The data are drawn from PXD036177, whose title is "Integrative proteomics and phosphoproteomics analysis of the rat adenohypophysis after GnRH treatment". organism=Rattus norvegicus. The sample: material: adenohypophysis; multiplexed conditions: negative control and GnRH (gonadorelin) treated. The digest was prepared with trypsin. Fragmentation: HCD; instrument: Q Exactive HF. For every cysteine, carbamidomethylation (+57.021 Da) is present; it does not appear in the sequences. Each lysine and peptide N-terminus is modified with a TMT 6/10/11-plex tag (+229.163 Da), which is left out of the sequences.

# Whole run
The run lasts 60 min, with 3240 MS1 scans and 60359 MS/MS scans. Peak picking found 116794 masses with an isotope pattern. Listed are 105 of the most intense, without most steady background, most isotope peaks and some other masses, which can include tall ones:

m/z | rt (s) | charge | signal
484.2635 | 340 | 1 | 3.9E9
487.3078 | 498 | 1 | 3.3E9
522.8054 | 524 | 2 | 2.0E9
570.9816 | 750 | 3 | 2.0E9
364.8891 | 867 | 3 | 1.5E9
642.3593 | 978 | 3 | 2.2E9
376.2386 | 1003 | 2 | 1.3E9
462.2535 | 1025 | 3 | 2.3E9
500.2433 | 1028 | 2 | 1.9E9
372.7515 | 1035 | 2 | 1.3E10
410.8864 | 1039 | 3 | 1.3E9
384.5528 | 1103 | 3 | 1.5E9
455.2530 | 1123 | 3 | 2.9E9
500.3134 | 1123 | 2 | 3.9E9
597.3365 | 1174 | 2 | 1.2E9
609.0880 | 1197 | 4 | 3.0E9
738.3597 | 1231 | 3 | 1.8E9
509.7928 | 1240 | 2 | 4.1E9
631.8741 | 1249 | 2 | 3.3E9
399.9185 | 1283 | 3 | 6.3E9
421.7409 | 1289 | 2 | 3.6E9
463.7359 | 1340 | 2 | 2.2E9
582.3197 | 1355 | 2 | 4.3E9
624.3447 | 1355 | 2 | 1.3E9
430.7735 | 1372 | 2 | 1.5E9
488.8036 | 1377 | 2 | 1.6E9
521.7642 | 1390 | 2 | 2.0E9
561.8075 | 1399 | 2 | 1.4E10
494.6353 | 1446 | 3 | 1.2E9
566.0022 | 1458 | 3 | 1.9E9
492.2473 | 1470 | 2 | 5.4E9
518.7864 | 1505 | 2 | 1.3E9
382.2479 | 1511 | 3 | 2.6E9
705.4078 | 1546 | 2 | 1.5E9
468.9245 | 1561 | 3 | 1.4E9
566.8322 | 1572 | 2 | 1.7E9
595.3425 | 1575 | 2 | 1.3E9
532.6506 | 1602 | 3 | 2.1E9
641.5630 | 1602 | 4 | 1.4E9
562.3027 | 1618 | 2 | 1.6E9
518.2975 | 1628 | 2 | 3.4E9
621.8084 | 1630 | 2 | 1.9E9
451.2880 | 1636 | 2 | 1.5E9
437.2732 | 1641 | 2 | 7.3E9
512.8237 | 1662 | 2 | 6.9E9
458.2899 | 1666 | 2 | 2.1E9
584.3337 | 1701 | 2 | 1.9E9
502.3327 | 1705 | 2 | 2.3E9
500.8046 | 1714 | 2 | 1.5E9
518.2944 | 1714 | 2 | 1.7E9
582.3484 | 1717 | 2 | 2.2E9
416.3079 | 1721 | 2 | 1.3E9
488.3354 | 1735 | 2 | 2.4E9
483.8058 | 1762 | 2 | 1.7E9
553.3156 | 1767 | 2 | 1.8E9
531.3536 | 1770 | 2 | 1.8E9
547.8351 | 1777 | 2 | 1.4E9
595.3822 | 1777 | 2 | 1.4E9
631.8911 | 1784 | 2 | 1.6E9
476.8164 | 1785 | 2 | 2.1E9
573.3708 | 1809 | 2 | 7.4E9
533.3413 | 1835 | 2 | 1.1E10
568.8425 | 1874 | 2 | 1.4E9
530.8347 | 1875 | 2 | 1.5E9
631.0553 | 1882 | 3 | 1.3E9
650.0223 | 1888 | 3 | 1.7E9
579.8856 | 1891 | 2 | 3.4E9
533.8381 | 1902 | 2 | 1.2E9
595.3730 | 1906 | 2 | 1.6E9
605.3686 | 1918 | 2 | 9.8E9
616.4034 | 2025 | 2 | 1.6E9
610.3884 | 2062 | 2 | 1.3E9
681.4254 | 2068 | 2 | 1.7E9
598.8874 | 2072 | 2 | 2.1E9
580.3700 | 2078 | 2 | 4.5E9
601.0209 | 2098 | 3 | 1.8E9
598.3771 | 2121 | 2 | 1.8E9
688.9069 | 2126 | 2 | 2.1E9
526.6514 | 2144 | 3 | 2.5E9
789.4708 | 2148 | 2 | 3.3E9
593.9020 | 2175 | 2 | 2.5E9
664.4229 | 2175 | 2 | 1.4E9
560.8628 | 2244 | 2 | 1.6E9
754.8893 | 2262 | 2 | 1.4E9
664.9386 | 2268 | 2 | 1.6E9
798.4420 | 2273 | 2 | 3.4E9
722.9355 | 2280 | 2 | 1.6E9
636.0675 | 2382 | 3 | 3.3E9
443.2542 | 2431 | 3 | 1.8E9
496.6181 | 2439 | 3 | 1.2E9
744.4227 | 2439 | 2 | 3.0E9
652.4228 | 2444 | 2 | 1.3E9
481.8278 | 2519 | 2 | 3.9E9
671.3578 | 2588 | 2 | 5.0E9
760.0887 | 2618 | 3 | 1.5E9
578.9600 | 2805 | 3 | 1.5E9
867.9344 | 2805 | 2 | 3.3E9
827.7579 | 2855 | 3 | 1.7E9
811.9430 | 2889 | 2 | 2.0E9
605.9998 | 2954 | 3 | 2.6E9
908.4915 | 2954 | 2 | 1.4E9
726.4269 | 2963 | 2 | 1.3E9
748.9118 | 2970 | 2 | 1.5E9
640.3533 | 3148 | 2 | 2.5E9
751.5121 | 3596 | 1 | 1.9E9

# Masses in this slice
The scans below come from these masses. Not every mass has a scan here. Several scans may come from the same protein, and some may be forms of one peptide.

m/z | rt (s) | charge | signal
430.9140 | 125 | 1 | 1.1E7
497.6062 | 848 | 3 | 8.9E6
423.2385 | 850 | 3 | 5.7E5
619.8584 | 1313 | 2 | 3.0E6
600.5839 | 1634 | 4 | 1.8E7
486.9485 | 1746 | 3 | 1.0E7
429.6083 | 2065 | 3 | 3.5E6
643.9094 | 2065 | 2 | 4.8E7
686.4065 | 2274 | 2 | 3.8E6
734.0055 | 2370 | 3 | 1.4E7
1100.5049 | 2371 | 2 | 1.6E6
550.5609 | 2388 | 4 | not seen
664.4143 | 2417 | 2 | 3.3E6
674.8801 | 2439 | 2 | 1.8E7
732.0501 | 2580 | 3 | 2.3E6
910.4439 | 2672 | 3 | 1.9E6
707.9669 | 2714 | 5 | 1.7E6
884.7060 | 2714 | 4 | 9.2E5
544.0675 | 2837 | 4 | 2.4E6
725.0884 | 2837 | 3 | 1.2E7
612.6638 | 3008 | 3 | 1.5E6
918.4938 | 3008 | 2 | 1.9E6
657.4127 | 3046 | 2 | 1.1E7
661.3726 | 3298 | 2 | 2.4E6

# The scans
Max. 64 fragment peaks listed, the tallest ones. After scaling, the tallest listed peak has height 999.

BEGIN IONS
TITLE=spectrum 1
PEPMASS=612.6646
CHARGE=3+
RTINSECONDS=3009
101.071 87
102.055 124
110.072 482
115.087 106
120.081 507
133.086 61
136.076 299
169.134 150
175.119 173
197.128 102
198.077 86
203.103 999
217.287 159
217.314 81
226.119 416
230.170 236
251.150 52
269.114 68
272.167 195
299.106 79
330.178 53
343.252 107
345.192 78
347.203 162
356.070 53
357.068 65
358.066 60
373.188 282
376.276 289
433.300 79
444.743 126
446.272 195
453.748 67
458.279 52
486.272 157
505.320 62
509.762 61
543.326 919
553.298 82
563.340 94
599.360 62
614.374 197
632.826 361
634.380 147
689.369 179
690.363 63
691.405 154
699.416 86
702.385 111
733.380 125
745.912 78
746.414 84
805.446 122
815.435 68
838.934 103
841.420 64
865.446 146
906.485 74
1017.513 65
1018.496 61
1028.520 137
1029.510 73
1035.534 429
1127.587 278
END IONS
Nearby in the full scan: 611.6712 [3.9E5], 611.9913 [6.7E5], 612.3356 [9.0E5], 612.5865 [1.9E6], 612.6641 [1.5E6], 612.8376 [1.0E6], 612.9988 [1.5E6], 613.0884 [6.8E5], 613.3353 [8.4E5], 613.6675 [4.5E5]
Likeliest peptide: LGYAGNTEPQFIIPS (confidence 0.99)
Ions assigned:
101.071	immonium Q
102.055	immonium E
120.081	immonium F
136.076	immonium Y
203.103	y2
230.170	cleaved tag
343.252	b1
373.188	internal PQF
486.272	internal PQFI
563.340	b3
599.360	internal PQFII
634.380	b4
691.405	b5
805.446	b6
906.485	b7
1017.513	b8-18
1018.496	b8-17
1035.534	b8
1127.587	y10-18

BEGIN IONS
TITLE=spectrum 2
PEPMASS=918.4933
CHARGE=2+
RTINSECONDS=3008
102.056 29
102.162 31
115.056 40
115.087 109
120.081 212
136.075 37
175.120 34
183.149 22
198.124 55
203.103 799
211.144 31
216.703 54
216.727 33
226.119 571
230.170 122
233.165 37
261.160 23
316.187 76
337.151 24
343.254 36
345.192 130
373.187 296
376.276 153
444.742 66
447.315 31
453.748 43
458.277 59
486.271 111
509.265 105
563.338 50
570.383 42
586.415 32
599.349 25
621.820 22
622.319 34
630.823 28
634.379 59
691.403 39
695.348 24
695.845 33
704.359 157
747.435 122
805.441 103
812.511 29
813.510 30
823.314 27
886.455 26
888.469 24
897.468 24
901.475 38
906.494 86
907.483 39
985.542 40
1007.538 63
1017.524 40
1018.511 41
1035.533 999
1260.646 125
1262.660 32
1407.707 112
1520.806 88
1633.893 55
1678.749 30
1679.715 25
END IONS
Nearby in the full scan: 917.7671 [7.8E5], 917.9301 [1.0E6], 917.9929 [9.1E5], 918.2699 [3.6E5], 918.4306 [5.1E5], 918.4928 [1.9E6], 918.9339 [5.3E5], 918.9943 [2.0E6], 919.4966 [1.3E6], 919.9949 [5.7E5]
The same neutral mass as scan 1, at another charge and at about the same time. Recurring here: scan 1's b1, b3, b4, b5, b6, b7, b8 and y2.
Likeliest peptide: LGYAGNTEPQFIIPS (confidence 0.99)
Ions assigned:
102.056	immonium E
120.081	immonium F
136.075	immonium Y
183.149	internal IP-28
198.124	internal PQ-28
203.103	y2
211.144	internal IP
226.119	internal PQ
230.170	cleaved tag
233.165	internal FI-28
261.160	internal FI
316.187	y3
343.254	b1
373.187	internal PQF
486.271	internal PQFI
563.338	b3
634.379	b4
691.403	b5
805.441	b6
888.469	b7-18
906.494	b7
1007.538	a8
1017.524	b8-18
1018.511	b8-17
1035.533	b8
1260.646	b10
1407.707	b11
1520.806	b12
1633.893	b13

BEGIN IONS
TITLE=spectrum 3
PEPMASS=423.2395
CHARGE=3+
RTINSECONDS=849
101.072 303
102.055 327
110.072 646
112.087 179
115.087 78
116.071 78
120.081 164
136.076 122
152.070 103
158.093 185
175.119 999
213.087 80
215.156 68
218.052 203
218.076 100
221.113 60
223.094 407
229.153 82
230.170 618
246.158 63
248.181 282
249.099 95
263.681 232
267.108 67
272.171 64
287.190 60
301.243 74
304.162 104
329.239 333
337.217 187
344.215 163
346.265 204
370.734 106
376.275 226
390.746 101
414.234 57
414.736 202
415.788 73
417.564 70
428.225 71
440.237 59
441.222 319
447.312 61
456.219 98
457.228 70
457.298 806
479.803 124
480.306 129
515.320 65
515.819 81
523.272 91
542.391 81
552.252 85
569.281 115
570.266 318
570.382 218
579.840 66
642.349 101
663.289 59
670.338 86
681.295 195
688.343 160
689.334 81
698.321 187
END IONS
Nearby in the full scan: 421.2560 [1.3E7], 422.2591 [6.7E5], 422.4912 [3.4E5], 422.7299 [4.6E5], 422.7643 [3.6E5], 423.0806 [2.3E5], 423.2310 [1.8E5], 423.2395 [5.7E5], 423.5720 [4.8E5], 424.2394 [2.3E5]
Likeliest peptide: VQLQEHER (confidence 0.99)
Ions assigned:
101.072	immonium Q
102.055	immonium E
110.072	immonium H
112.087	immonium R-17
158.093	y1-17
175.119	y1
221.113	y3^2+
230.170	cleaved tag
249.099	internal EH-18
267.108	internal EH
301.243	a1
304.162	y2
329.239	b1
417.564	precursor-17^3+
441.222	y3
457.298	b2
542.391	a3
552.252	y4-18
570.266	y4
570.382	b3
681.295	y5-17
698.321	y5

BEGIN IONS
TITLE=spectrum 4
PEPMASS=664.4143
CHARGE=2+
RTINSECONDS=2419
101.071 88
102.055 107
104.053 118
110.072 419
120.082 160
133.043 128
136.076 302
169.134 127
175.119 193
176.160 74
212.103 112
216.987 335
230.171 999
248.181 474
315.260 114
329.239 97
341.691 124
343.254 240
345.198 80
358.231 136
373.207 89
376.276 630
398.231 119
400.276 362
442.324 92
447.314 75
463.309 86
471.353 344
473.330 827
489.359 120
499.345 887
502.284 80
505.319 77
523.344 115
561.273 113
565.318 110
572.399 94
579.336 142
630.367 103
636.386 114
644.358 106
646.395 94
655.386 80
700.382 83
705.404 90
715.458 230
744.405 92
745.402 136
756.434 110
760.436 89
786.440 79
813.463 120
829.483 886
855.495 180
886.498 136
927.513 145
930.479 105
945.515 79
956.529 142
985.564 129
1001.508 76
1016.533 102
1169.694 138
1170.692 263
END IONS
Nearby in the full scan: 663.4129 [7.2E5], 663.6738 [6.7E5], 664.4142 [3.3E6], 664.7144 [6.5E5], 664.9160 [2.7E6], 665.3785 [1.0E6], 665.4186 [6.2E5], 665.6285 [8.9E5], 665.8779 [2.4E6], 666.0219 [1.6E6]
Likeliest peptide: LGVPCVPK (confidence 0.99)
Ions assigned:
133.043	immonium C(cam)
230.171	cleaved tag
315.260	a1
343.254	b1
376.276	y1
400.276	b2
471.353	a3
473.330	y2
499.345	b3
572.399	y3
756.434	b5
829.483	y5
855.495	b6
985.564	y7

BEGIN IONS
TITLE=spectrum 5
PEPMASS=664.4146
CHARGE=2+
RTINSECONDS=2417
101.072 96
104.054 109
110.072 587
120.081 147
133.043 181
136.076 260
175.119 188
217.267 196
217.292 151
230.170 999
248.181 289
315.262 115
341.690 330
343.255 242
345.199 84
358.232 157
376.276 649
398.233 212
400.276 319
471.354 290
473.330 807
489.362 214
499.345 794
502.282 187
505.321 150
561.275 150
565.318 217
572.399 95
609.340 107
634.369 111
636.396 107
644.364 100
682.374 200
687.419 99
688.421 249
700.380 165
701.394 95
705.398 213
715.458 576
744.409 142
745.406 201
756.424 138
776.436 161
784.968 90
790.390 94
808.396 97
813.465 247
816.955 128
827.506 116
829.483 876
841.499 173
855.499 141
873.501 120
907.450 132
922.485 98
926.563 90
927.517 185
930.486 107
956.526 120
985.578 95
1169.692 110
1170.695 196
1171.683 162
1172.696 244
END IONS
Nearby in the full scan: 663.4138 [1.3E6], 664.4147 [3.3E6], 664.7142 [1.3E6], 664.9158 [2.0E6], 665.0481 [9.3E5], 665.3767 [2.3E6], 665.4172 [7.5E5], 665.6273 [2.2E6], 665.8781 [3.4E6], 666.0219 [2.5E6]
Same precursor as scan 4 and at about the same time. The peaks in common include scan 4's b3, b5, b6, y1, y2, y3, y5 and y7.
Likeliest peptide: LGVPCVPK (confidence 0.99)
Ions assigned:
133.043	immonium C(cam)
230.170	cleaved tag
315.262	a1
343.255	b1
376.276	y1
400.276	b2
471.354	a3
473.330	y2
499.345	b3
572.399	y3
756.424	b5
827.506	a6
829.483	y5
855.499	b6
985.578	y7

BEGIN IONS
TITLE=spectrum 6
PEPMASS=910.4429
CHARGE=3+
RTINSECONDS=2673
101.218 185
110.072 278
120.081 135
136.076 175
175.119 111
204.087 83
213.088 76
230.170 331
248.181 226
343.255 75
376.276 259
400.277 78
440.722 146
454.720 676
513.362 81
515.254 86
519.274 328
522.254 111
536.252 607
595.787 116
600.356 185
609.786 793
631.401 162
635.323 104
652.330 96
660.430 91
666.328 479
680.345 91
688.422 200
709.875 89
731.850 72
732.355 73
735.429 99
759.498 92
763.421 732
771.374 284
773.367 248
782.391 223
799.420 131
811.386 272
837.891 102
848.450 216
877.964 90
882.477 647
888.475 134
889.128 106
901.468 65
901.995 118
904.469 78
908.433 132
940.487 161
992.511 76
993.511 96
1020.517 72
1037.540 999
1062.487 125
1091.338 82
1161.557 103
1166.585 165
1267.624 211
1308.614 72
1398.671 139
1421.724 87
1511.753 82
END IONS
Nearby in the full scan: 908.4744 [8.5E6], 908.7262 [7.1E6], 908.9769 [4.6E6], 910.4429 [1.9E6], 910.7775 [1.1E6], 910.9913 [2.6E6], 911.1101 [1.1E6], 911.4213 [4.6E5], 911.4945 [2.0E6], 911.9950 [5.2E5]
Likeliest peptide: AEPEDHYFLMTEPPLNTPENR (confidence 0.99)
Ions assigned:
110.072	immonium H
120.081	immonium F
136.076	immonium Y
175.119	y1
230.170	cleaved tag
454.720	b6^2+
515.254	y4
519.274	y9^2+
536.252	b7^2+
609.786	b8^2+
652.330	internal PLNTPE
666.328	b9^2+
731.850	b10^2+
732.355	b10^2+ iso1
771.374	b5
773.367	b11-18^2+
837.891	b12-18^2+
908.433	b6
940.487	y8
1020.517	y9-17
1037.540	y9
1166.585	y10
1267.624	y11
1398.671	y12
1511.753	y13

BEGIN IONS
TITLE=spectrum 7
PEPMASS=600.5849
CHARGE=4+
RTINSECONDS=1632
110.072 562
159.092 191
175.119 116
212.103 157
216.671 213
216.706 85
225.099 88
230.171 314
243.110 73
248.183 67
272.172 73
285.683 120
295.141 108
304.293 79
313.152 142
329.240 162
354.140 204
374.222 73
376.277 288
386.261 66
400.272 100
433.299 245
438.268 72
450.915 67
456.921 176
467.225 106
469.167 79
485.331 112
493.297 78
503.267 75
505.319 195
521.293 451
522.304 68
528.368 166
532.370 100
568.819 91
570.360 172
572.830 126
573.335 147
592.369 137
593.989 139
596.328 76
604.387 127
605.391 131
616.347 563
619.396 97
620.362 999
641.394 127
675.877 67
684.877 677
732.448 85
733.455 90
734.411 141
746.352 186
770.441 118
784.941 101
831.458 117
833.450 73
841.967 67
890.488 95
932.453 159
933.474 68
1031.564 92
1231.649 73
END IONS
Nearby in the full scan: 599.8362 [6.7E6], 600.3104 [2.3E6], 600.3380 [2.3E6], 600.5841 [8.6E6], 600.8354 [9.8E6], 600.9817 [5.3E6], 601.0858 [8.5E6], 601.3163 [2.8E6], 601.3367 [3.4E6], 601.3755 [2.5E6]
Likeliest peptide: SGFVPNTVHSSEEAVKPR (confidence 0.99)
Ions assigned:
110.072	immonium H
175.119	y1
212.103	internal PN
225.099	internal HS
230.171	cleaved tag
272.172	y2
295.141	internal PNT-18
313.152	internal PNT
374.222	b2
400.272	y5^2+
456.921	y10^3+
493.297	a3
521.293	b3
528.368	internal AVK
572.830	y8^2+
573.335	y8^2+ iso1
592.369	a4
593.989	y14^3+
596.328	precursor-17^4+
616.347	y9^2+
620.362	b4
675.877	y10-18^2+
684.877	y10^2+
734.411	y11^2+
784.941	y12^2+
831.458	b6
833.450	y13-17^2+
890.488	y14^2+

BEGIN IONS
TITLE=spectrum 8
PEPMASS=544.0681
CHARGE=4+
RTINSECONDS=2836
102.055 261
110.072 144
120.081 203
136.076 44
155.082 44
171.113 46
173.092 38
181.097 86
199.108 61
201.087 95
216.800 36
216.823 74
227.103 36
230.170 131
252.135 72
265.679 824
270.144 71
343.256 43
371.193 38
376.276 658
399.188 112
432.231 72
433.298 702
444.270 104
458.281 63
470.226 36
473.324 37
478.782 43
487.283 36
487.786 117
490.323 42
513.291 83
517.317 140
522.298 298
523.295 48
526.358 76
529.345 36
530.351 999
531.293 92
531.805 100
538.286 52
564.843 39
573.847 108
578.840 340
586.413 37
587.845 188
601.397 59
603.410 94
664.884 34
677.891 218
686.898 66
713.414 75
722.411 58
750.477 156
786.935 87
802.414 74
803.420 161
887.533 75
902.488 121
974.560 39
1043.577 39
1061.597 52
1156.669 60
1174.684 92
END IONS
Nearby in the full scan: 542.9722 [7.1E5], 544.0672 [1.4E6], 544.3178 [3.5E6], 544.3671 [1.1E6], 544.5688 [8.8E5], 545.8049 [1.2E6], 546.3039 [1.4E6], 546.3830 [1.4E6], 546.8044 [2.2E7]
Likeliest peptide: LFIFHSSLPTAEAPGK (confidence 0.99)
Ions assigned:
102.055	immonium E
110.072	immonium H
120.081	immonium F
155.082	internal PG
171.113	internal PT-28
173.092	internal TA
181.097	internal PT-18
199.108	internal PT
201.087	internal AE
230.170	cleaved tag
252.135	internal PTA-18
265.679	y3^2+
270.144	internal PTA
343.256	b1
376.276	y1
399.188	internal PTAE
433.298	y2
444.270	b5^2+
470.226	internal PTAEA
478.782	b6-18^2+
487.786	b6^2+
490.323	b2
522.298	b7-18^2+
530.351	y3
578.840	b8-18^2+
587.845	b8^2+
603.410	b3
677.891	b10-18^2+
686.898	b10^2+
722.411	b11^2+
750.477	b4
786.935	b12^2+
887.533	b5
974.560	b6
1043.577	b7-18
1061.597	b7
1156.669	b8-18
1174.684	b8

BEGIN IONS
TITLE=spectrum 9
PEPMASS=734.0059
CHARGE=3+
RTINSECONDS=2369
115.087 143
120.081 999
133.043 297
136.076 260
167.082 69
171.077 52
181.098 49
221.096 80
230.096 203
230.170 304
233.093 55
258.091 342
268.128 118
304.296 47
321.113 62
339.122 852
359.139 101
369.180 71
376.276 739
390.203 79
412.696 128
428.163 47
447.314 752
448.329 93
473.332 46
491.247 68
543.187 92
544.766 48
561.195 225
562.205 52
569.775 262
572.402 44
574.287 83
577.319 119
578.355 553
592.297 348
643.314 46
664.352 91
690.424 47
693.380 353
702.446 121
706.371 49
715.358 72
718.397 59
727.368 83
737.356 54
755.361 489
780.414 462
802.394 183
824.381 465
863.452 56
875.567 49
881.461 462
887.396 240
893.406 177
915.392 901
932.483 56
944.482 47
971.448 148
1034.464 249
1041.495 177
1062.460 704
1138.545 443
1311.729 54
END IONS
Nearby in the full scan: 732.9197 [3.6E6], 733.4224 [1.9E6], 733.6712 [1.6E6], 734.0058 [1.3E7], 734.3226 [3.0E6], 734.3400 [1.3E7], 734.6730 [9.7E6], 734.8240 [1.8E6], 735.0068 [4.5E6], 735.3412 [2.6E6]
Likeliest peptide: CTTYCFPCTSDMAK (confidence 0.99)
Ions assigned:
120.081	immonium F
133.043	immonium C(cam)
136.076	immonium Y
230.096	internal PC-28
230.170	cleaved tag
258.091	internal PC
359.139	internal PCT
376.276	y1
390.203	b1
447.314	y2
491.247	b2
561.195	internal PCTSD
569.775	y8^2+
574.287	b3-18
578.355	y3
592.297	b3
643.314	y9^2+
693.380	y4
727.368	a4
737.356	b4-18
755.361	b4
780.414	y5
863.452	y6-18
881.461	y6
887.396	a5
915.392	b5
1034.464	a6
1041.495	y7
1062.460	b6
1138.545	y8

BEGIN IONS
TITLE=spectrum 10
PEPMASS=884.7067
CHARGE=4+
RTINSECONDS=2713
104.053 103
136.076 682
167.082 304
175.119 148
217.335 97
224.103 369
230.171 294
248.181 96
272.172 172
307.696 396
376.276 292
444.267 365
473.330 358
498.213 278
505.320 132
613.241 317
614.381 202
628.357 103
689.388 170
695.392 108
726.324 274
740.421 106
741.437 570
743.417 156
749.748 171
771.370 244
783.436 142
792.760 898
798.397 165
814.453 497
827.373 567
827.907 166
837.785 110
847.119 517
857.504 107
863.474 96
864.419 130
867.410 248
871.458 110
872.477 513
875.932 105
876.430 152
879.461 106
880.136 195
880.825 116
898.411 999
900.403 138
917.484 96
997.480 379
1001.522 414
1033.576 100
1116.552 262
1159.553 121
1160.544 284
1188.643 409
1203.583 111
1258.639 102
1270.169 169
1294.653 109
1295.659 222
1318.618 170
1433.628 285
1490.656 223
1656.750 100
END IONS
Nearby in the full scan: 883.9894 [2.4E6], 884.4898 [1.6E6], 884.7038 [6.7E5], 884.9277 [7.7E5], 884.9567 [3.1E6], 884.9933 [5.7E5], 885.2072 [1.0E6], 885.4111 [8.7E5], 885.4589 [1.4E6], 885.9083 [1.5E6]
Likeliest peptide: RLDHYEKPELSLGSYEYVATLDYCR (confidence 0.90)
Ions assigned:
136.076	immonium Y
175.119	y1
230.171	cleaved tag
307.696	b3^2+
498.213	y3
613.241	y4
614.381	b3
695.392	b14^3+
726.324	y5
749.748	b15^3+
792.760	b16^3+
827.373	y6
847.119	b17^3+
880.136	b18^3+
898.411	y7
997.480	y8
1033.576	b14-18^2+
1160.544	y9
1188.643	b16^2+
1270.169	b17^2+

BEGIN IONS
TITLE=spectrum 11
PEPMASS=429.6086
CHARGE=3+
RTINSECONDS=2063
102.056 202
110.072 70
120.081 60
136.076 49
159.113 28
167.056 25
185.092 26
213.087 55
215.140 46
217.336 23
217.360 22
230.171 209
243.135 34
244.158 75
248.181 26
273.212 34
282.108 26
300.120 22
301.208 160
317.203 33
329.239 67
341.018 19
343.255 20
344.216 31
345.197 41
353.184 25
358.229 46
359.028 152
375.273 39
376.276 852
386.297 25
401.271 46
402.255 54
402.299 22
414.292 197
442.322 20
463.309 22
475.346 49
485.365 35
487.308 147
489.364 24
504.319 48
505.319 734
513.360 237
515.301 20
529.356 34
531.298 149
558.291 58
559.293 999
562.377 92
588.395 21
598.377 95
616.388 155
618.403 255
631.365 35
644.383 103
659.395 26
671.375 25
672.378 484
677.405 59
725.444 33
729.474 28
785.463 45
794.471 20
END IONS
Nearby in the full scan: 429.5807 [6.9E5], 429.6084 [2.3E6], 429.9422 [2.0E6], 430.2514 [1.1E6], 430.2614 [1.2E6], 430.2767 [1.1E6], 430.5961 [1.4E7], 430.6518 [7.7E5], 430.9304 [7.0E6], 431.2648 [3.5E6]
Likeliest peptide: ALVPDSVK (confidence 0.99)
Ions assigned:
230.171	cleaved tag
273.212	a1
282.108	internal PDS-18
300.120	internal PDS
301.208	b1
376.276	y1
386.297	a2
414.292	b2
475.346	y2
485.365	a3
513.360	b3
562.377	y3
659.395	y4-18
677.405	y4
725.444	b5

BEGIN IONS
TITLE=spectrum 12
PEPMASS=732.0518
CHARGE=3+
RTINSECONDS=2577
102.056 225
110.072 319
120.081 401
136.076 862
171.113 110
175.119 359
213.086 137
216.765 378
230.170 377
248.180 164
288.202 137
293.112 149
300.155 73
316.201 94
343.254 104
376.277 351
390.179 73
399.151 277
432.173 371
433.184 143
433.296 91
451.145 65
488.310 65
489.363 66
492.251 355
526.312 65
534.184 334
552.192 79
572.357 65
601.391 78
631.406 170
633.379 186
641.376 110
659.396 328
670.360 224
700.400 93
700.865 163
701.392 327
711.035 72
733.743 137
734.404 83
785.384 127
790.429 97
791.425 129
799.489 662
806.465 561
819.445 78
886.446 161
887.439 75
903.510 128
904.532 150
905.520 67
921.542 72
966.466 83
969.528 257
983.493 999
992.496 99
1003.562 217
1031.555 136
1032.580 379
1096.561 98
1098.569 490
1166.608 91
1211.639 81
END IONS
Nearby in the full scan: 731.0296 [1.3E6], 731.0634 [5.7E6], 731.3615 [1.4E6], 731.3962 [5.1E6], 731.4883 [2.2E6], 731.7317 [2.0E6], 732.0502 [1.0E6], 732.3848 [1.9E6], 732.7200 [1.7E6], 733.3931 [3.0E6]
Likeliest peptide: IQTSFYELPTDSHASLR (confidence 0.99)
Ions assigned:
102.056	immonium E
110.072	immonium H
120.081	immonium F
136.076	immonium Y
175.119	y1
230.170	cleaved tag
288.202	y2
293.112	internal YE
343.254	b1
492.251	y9^2+
572.357	b3
641.376	b4-18
659.396	b4
670.360	y6
785.384	y7
806.465	b5
886.446	y8
966.466	y9-17
969.528	b6
983.493	y9
1096.561	y10
1098.569	b7
1211.639	b8

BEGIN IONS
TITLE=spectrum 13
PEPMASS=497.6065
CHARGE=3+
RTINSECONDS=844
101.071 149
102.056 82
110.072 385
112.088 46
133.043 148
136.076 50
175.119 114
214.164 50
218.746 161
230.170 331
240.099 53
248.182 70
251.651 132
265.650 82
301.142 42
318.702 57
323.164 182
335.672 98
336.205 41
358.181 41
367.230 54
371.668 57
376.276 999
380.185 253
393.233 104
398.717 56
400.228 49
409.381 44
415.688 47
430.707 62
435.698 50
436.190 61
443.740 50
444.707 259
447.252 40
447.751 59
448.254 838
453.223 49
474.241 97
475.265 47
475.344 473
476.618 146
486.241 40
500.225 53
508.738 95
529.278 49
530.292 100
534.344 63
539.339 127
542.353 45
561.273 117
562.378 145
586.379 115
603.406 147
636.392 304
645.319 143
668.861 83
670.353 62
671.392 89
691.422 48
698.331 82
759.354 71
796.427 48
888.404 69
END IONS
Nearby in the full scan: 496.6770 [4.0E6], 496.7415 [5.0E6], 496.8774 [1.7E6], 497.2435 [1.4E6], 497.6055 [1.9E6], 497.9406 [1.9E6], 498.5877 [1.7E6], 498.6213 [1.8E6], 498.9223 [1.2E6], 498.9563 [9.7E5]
Likeliest peptide: YHDNEQVK (confidence 0.99)
Ions assigned:
101.071	immonium Q
102.056	immonium E
110.072	immonium H
136.076	immonium Y
230.170	cleaved tag
265.650	b2^2+
323.164	b3^2+
371.668	b4-17^2+
376.276	y1
380.185	b4^2+
393.233	b1
435.698	b5-18^2+
436.190	b5-17^2+
444.707	b5^2+
475.344	y2
500.225	b6-17^2+
508.738	b6^2+
530.292	b2
586.379	y3-17
603.406	y3
645.319	b3
888.404	b5
Probably co-isolated: EDSHCPYK [z=3] - b2 474.241, y2 539.339, b3 561.273, y3 636.392, b4 698.331, y4 796.427

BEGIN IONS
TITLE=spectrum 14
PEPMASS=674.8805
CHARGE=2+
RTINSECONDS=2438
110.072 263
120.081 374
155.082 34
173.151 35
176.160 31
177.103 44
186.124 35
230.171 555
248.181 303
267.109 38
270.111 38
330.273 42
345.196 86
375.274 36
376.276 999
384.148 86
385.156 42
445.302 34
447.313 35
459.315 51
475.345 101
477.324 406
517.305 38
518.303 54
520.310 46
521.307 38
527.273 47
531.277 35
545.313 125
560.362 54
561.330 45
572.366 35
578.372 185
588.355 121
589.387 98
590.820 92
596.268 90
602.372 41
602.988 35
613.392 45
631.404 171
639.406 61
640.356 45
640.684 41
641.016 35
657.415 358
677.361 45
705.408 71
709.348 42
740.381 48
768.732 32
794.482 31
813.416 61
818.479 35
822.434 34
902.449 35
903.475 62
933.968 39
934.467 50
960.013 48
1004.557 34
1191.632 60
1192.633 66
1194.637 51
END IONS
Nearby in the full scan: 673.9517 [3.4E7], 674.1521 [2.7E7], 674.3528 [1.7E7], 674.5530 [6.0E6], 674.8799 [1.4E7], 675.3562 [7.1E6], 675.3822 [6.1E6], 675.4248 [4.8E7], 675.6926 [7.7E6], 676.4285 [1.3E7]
Likeliest peptide: DWLEEAK (confidence 0.98)
Ions assigned:
230.171	cleaved tag
345.196	b1
376.276	y1
447.313	y2
531.277	b2
705.408	y4
818.479	y5
902.449	b5
1004.557	y6

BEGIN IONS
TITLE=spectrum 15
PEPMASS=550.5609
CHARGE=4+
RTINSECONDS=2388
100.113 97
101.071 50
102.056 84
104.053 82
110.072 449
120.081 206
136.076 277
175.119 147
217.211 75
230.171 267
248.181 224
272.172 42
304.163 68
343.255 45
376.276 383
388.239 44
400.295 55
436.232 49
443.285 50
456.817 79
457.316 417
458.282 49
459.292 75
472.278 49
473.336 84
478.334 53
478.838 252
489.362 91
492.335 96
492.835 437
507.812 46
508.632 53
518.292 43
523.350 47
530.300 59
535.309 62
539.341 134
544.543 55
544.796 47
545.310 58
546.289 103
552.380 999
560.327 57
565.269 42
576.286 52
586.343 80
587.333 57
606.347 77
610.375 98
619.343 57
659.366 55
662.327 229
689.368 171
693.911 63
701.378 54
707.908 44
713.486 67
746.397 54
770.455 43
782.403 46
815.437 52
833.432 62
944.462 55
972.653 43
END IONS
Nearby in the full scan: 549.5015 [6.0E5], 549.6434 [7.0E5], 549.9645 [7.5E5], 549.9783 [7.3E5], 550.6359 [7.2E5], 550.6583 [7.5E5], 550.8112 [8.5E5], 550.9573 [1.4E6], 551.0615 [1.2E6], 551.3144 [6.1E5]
Likeliest peptide: AAASGNENIQPPPLAYK (confidence 0.99)
Ions assigned:
101.071	immonium Q
102.056	immonium E
136.076	immonium Y
230.171	cleaved tag
376.276	y1
443.285	b3
459.292	y6^2+
507.812	y7^2+
539.341	y2
587.333	b5
610.375	y3
701.378	b6
944.462	b8

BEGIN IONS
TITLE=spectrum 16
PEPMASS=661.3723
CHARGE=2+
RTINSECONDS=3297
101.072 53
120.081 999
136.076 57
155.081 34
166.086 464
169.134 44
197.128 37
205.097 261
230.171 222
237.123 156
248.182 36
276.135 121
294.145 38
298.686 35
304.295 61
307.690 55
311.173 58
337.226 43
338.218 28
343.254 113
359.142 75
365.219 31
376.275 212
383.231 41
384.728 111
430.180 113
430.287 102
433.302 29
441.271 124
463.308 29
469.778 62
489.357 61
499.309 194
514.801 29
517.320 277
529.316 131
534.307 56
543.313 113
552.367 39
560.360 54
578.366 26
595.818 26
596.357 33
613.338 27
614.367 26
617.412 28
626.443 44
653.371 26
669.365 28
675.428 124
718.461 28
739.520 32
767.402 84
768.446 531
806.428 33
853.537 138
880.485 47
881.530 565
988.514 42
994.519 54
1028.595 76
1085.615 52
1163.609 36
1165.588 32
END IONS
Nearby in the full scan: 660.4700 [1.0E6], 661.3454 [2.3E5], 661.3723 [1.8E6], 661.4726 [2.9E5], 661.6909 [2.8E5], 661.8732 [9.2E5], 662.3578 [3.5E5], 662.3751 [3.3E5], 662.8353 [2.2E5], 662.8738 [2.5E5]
Likeliest peptide: LSSPPGLFGAF (confidence 0.99)
Ions assigned:
120.081	immonium F
155.081	internal PG
166.086	y1
205.097	internal FG
230.171	cleaved tag
237.123	y2
276.135	y3-18
294.145	y3
343.254	b1
365.219	internal PPGL
430.287	b2
499.309	b3-18
517.320	b3
596.357	b4-18
614.367	b4
768.446	b6
853.537	a7
881.530	b7
1028.595	b8
1085.615	b9

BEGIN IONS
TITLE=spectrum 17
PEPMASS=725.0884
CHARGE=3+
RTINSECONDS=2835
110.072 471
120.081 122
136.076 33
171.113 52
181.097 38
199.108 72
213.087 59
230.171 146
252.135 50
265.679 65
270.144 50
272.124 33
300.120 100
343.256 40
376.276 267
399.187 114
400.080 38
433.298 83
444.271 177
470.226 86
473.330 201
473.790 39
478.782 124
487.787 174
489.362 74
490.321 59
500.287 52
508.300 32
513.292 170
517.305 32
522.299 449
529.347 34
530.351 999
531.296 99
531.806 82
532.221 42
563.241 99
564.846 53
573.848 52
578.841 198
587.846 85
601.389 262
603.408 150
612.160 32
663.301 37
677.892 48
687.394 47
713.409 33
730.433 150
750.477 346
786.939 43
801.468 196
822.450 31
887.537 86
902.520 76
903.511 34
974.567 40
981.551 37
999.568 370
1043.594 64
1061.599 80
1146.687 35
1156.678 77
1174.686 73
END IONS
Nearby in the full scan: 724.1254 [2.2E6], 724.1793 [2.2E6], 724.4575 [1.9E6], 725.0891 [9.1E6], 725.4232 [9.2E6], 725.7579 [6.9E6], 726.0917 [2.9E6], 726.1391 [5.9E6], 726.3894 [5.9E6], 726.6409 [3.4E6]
Same neutral mass as scan 8, in a different charge state and at about the same time. Recurring here: scan 8's b7, b8, b8^2+, b12^2+, y1, y2, y3 and y3^2+.
Likeliest peptide: LFIFHSSLPTAEAPGK (confidence 0.99)
Ions assigned:
110.072	immonium H
120.081	immonium F
171.113	internal PT-28
181.097	internal PT-18
199.108	internal PT
230.171	cleaved tag
252.135	internal PTA-18
265.679	y3^2+
270.144	internal PTA
272.124	internal AEA
343.256	b1
376.276	y1
399.187	internal PTAE
433.298	y2
444.271	b5^2+
470.226	internal PTAEA
478.782	b6-18^2+
487.787	b6^2+
490.321	b2
500.287	y8^2+
522.299	b7-18^2+
530.351	y3
578.841	b8-18^2+
587.846	b8^2+
601.389	y4
603.408	b3
677.892	b10-18^2+
713.409	y5-17
730.433	y5
750.477	b4
786.939	b12^2+
801.468	y6
822.450	b13^2+
887.537	b5
902.520	y7
974.567	b6
981.551	y8-18
999.568	y8
1043.594	b7-18
1061.599	b7
1146.687	a8
1156.678	b8-18
1174.686	b8

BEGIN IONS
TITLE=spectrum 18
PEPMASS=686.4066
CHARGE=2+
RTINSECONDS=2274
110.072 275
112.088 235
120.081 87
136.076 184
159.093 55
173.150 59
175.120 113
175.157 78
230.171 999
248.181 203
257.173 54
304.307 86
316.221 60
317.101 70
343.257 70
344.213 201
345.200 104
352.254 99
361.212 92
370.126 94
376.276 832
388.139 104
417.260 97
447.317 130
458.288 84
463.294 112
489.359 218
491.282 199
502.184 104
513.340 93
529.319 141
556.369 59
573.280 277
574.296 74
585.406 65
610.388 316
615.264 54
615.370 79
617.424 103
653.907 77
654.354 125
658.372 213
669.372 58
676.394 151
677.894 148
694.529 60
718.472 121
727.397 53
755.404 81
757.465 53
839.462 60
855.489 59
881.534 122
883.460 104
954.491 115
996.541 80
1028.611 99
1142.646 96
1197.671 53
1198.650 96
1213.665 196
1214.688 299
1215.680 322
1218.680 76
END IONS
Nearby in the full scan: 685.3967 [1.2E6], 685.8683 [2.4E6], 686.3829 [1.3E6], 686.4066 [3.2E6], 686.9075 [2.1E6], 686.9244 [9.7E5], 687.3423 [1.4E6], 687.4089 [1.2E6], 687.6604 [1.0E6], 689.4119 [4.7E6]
Likeliest peptide: NFYTQLK (confidence 0.99)
Ions assigned:
120.081	immonium F
136.076	immonium Y
230.171	cleaved tag
316.221	a1
344.213	b1
376.276	y1
463.294	a2
489.359	y2
491.282	b2
617.424	y3
654.354	b3
677.894	precursor-17^2+
718.472	y4
755.404	b4
881.534	y5
883.460	b5
996.541	b6
1028.611	y6

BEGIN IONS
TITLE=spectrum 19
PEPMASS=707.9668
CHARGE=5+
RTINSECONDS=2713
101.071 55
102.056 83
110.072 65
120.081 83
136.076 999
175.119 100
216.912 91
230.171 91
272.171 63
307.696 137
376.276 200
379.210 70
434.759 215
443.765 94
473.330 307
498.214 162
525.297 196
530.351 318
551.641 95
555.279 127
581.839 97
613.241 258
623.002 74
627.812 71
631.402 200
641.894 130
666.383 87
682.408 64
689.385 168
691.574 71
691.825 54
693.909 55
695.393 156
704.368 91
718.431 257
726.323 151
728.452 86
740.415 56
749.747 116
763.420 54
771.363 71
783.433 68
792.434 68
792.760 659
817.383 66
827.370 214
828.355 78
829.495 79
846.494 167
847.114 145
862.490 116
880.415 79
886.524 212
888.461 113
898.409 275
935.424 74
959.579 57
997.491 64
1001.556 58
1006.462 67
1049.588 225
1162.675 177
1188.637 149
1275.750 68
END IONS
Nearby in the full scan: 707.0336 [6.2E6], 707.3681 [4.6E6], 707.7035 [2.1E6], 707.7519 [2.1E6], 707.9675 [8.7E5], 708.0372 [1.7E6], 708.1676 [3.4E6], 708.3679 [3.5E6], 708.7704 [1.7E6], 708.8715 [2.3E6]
The same neutral mass as scan 10, in a different charge state and at about the same time. Shared peaks include scan 10's b16^3+, b17^3+, y1, y3, y4, y5, y6 and y7.
Likeliest peptide: RLDHYEKPELSLGSYEYVATLDYCR (confidence 0.99)
Ions assigned:
102.056	immonium E
110.072	immonium H
136.076	immonium Y
175.119	y1
230.171	cleaved tag
307.696	b3^2+
498.214	y3
613.241	y4
666.383	b13^3+
695.393	b14^3+
704.368	precursor-18^5+
726.323	y5
749.747	b15^3+
792.760	b16^3+
827.370	y6
847.114	b17^3+
898.409	y7
1188.637	b16^2+
Probably co-isolated: AVSIQTGYLIQSTGPK [z=3] - y1 376.276, y2 473.330, y3 530.351, y4 631.402, y5 718.431, b5 728.452, b6 829.495, y6 846.494, b7 886.524, y7 959.579, b8 1049.588, b9 1162.675, b10 1275.750

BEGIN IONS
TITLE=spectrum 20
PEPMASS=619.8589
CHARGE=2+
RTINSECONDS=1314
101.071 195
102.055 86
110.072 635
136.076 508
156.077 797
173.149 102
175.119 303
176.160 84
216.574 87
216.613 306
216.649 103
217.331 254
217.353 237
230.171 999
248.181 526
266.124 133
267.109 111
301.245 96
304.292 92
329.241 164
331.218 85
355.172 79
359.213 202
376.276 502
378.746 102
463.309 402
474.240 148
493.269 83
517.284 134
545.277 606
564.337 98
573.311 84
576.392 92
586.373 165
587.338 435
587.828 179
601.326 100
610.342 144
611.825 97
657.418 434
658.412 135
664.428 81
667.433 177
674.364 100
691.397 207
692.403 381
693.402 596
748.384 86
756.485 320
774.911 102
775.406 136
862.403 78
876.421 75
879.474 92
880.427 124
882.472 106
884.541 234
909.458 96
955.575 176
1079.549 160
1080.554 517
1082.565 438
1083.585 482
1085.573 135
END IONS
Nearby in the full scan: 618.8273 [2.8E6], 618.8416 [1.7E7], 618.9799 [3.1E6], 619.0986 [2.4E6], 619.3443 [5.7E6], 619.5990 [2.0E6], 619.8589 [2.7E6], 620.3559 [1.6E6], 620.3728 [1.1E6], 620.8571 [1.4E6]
Likeliest peptide: VVSAAVQAQH (confidence 0.99)
Ions assigned:
101.071	immonium Q
110.072	immonium H
156.077	y1
230.171	cleaved tag
266.124	y2-18
267.109	y2-17
301.245	a1
329.241	b1
355.172	y3
586.373	b4
657.418	b5
756.485	b6
884.541	b7
955.575	b8

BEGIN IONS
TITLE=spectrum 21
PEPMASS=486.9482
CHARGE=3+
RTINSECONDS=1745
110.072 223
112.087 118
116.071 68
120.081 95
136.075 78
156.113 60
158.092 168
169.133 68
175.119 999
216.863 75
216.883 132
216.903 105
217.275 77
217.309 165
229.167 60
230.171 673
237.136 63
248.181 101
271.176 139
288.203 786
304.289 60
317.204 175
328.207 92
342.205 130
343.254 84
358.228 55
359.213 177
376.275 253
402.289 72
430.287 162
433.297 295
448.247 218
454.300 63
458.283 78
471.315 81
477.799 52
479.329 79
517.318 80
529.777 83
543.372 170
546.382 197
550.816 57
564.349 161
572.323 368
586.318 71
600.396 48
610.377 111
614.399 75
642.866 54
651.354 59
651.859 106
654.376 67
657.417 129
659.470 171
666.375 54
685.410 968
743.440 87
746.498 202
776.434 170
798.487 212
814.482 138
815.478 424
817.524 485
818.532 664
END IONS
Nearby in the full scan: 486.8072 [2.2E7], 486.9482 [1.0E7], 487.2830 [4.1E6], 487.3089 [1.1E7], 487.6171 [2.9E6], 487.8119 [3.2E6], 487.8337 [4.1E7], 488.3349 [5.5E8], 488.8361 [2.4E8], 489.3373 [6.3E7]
Likeliest peptide: EAPRPDYLLR (confidence 0.99)
Ions assigned:
112.087	immonium R-17
136.075	immonium Y
158.092	y1-17
175.119	y1
230.171	cleaved tag
271.176	y2-17
288.203	y2
342.205	b4^2+
359.213	b1
448.247	b6^2+
529.777	b7^2+
550.816	y9^2+
564.349	y4
586.318	b8^2+
642.866	b9^2+
666.375	b4-17
776.434	y6

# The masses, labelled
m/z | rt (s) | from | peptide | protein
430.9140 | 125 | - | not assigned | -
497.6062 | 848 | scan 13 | YHDNEQVK | Pop1
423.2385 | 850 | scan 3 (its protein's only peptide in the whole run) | VQLQEHER | RCG54510, isoform CRA_b (A6JAH0) (rests on one peptide)
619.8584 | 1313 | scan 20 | VVSAAVQAQH | Rab3gap2
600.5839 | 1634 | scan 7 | SGFVPNTVHSSEEAVKPR | Rab39a
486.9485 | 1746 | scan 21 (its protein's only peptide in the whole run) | EAPRPDYLLR | Ecm1 (rests on one peptide)
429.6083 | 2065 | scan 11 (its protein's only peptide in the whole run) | ALVPDSVK | Eny2 (rests on one peptide)
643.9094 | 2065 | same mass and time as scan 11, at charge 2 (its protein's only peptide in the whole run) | ALVPDSVK | Eny2 (rests on one peptide)
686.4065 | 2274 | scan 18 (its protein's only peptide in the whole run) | NFYTQLK | Mical2 (rests on one peptide)
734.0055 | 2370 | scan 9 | CTTYCFPCTSDMAK | SEC24 homolog D, COPII coat complex component (A0A8I6AII2)
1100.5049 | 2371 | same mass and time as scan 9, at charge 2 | CTTYCFPCTSDMAK | SEC24 homolog D, COPII coat complex component (A0A8I6AII2)
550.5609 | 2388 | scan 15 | AAASGNENIQPPPLAYK | Rab3gap2
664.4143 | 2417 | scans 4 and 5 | LGVPCVPK | Pop1
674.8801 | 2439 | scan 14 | DWLEEAK | Rab39a
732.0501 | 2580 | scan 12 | IQTSFYELPTDSHASLR | Tnpo3
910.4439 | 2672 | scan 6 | AEPEDHYFLMTEPPLNTPENR | a variant or close relative of Actr3
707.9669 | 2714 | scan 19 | RLDHYEKPELSLGSYEYVATLDYCR | SEC24 homolog D, COPII coat complex component (A0A8I6AII2)
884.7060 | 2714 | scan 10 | RLDHYEKPELSLGSYEYVATLDYCR | SEC24 homolog D, COPII coat complex component (A0A8I6AII2)
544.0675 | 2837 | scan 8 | LFIFHSSLPTAEAPGK | SEC24 homolog D, COPII coat complex component (A0A8I6AII2)
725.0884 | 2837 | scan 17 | LFIFHSSLPTAEAPGK | SEC24 homolog D, COPII coat complex component (A0A8I6AII2)
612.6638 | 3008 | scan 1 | LGYAGNTEPQFIIPS | Actr3
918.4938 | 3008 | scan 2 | LGYAGNTEPQFIIPS | Actr3
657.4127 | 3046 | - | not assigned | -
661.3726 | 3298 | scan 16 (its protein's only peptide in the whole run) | LSSPPGLFGAF | Rprd2 (rests on one peptide)

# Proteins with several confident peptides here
- Scans 1, 2 and 6: 2 peptides of Actin-related protein 3 (Actr3, Q4V7C7) or of its close relatives.
- Scans 4, 5 and 13: 2 peptides of POP1 homolog, ribonuclease P/MRP subunit (Pop1, A0ABK0L0P8). These scans cover residues 537-544 and 748-755 of its 1022 residues.
- Scans 7 and 14: 2 peptides of small monomeric GTPase (Rab39a, D3ZZP2). These scans cover residues 106-112 and 195-212 of its 217 residues.
- Scans 8, 9, 10, 17 and 19: 3 peptides of SEC24 homolog D, COPII coat complex component (ENSRNOG00000070921, A0A8I6AII2). These scans cover residues 334-347, 428-452 and 597-612 of its 1052 residues.
- Scans 15 and 20: 2 peptides of Rab3 GTPase-activating protein non-catalytic subunit (Rab3gap2, Q5U1Z0). These scans cover residues 236-252 and 1218-1227 of its 1386 residues.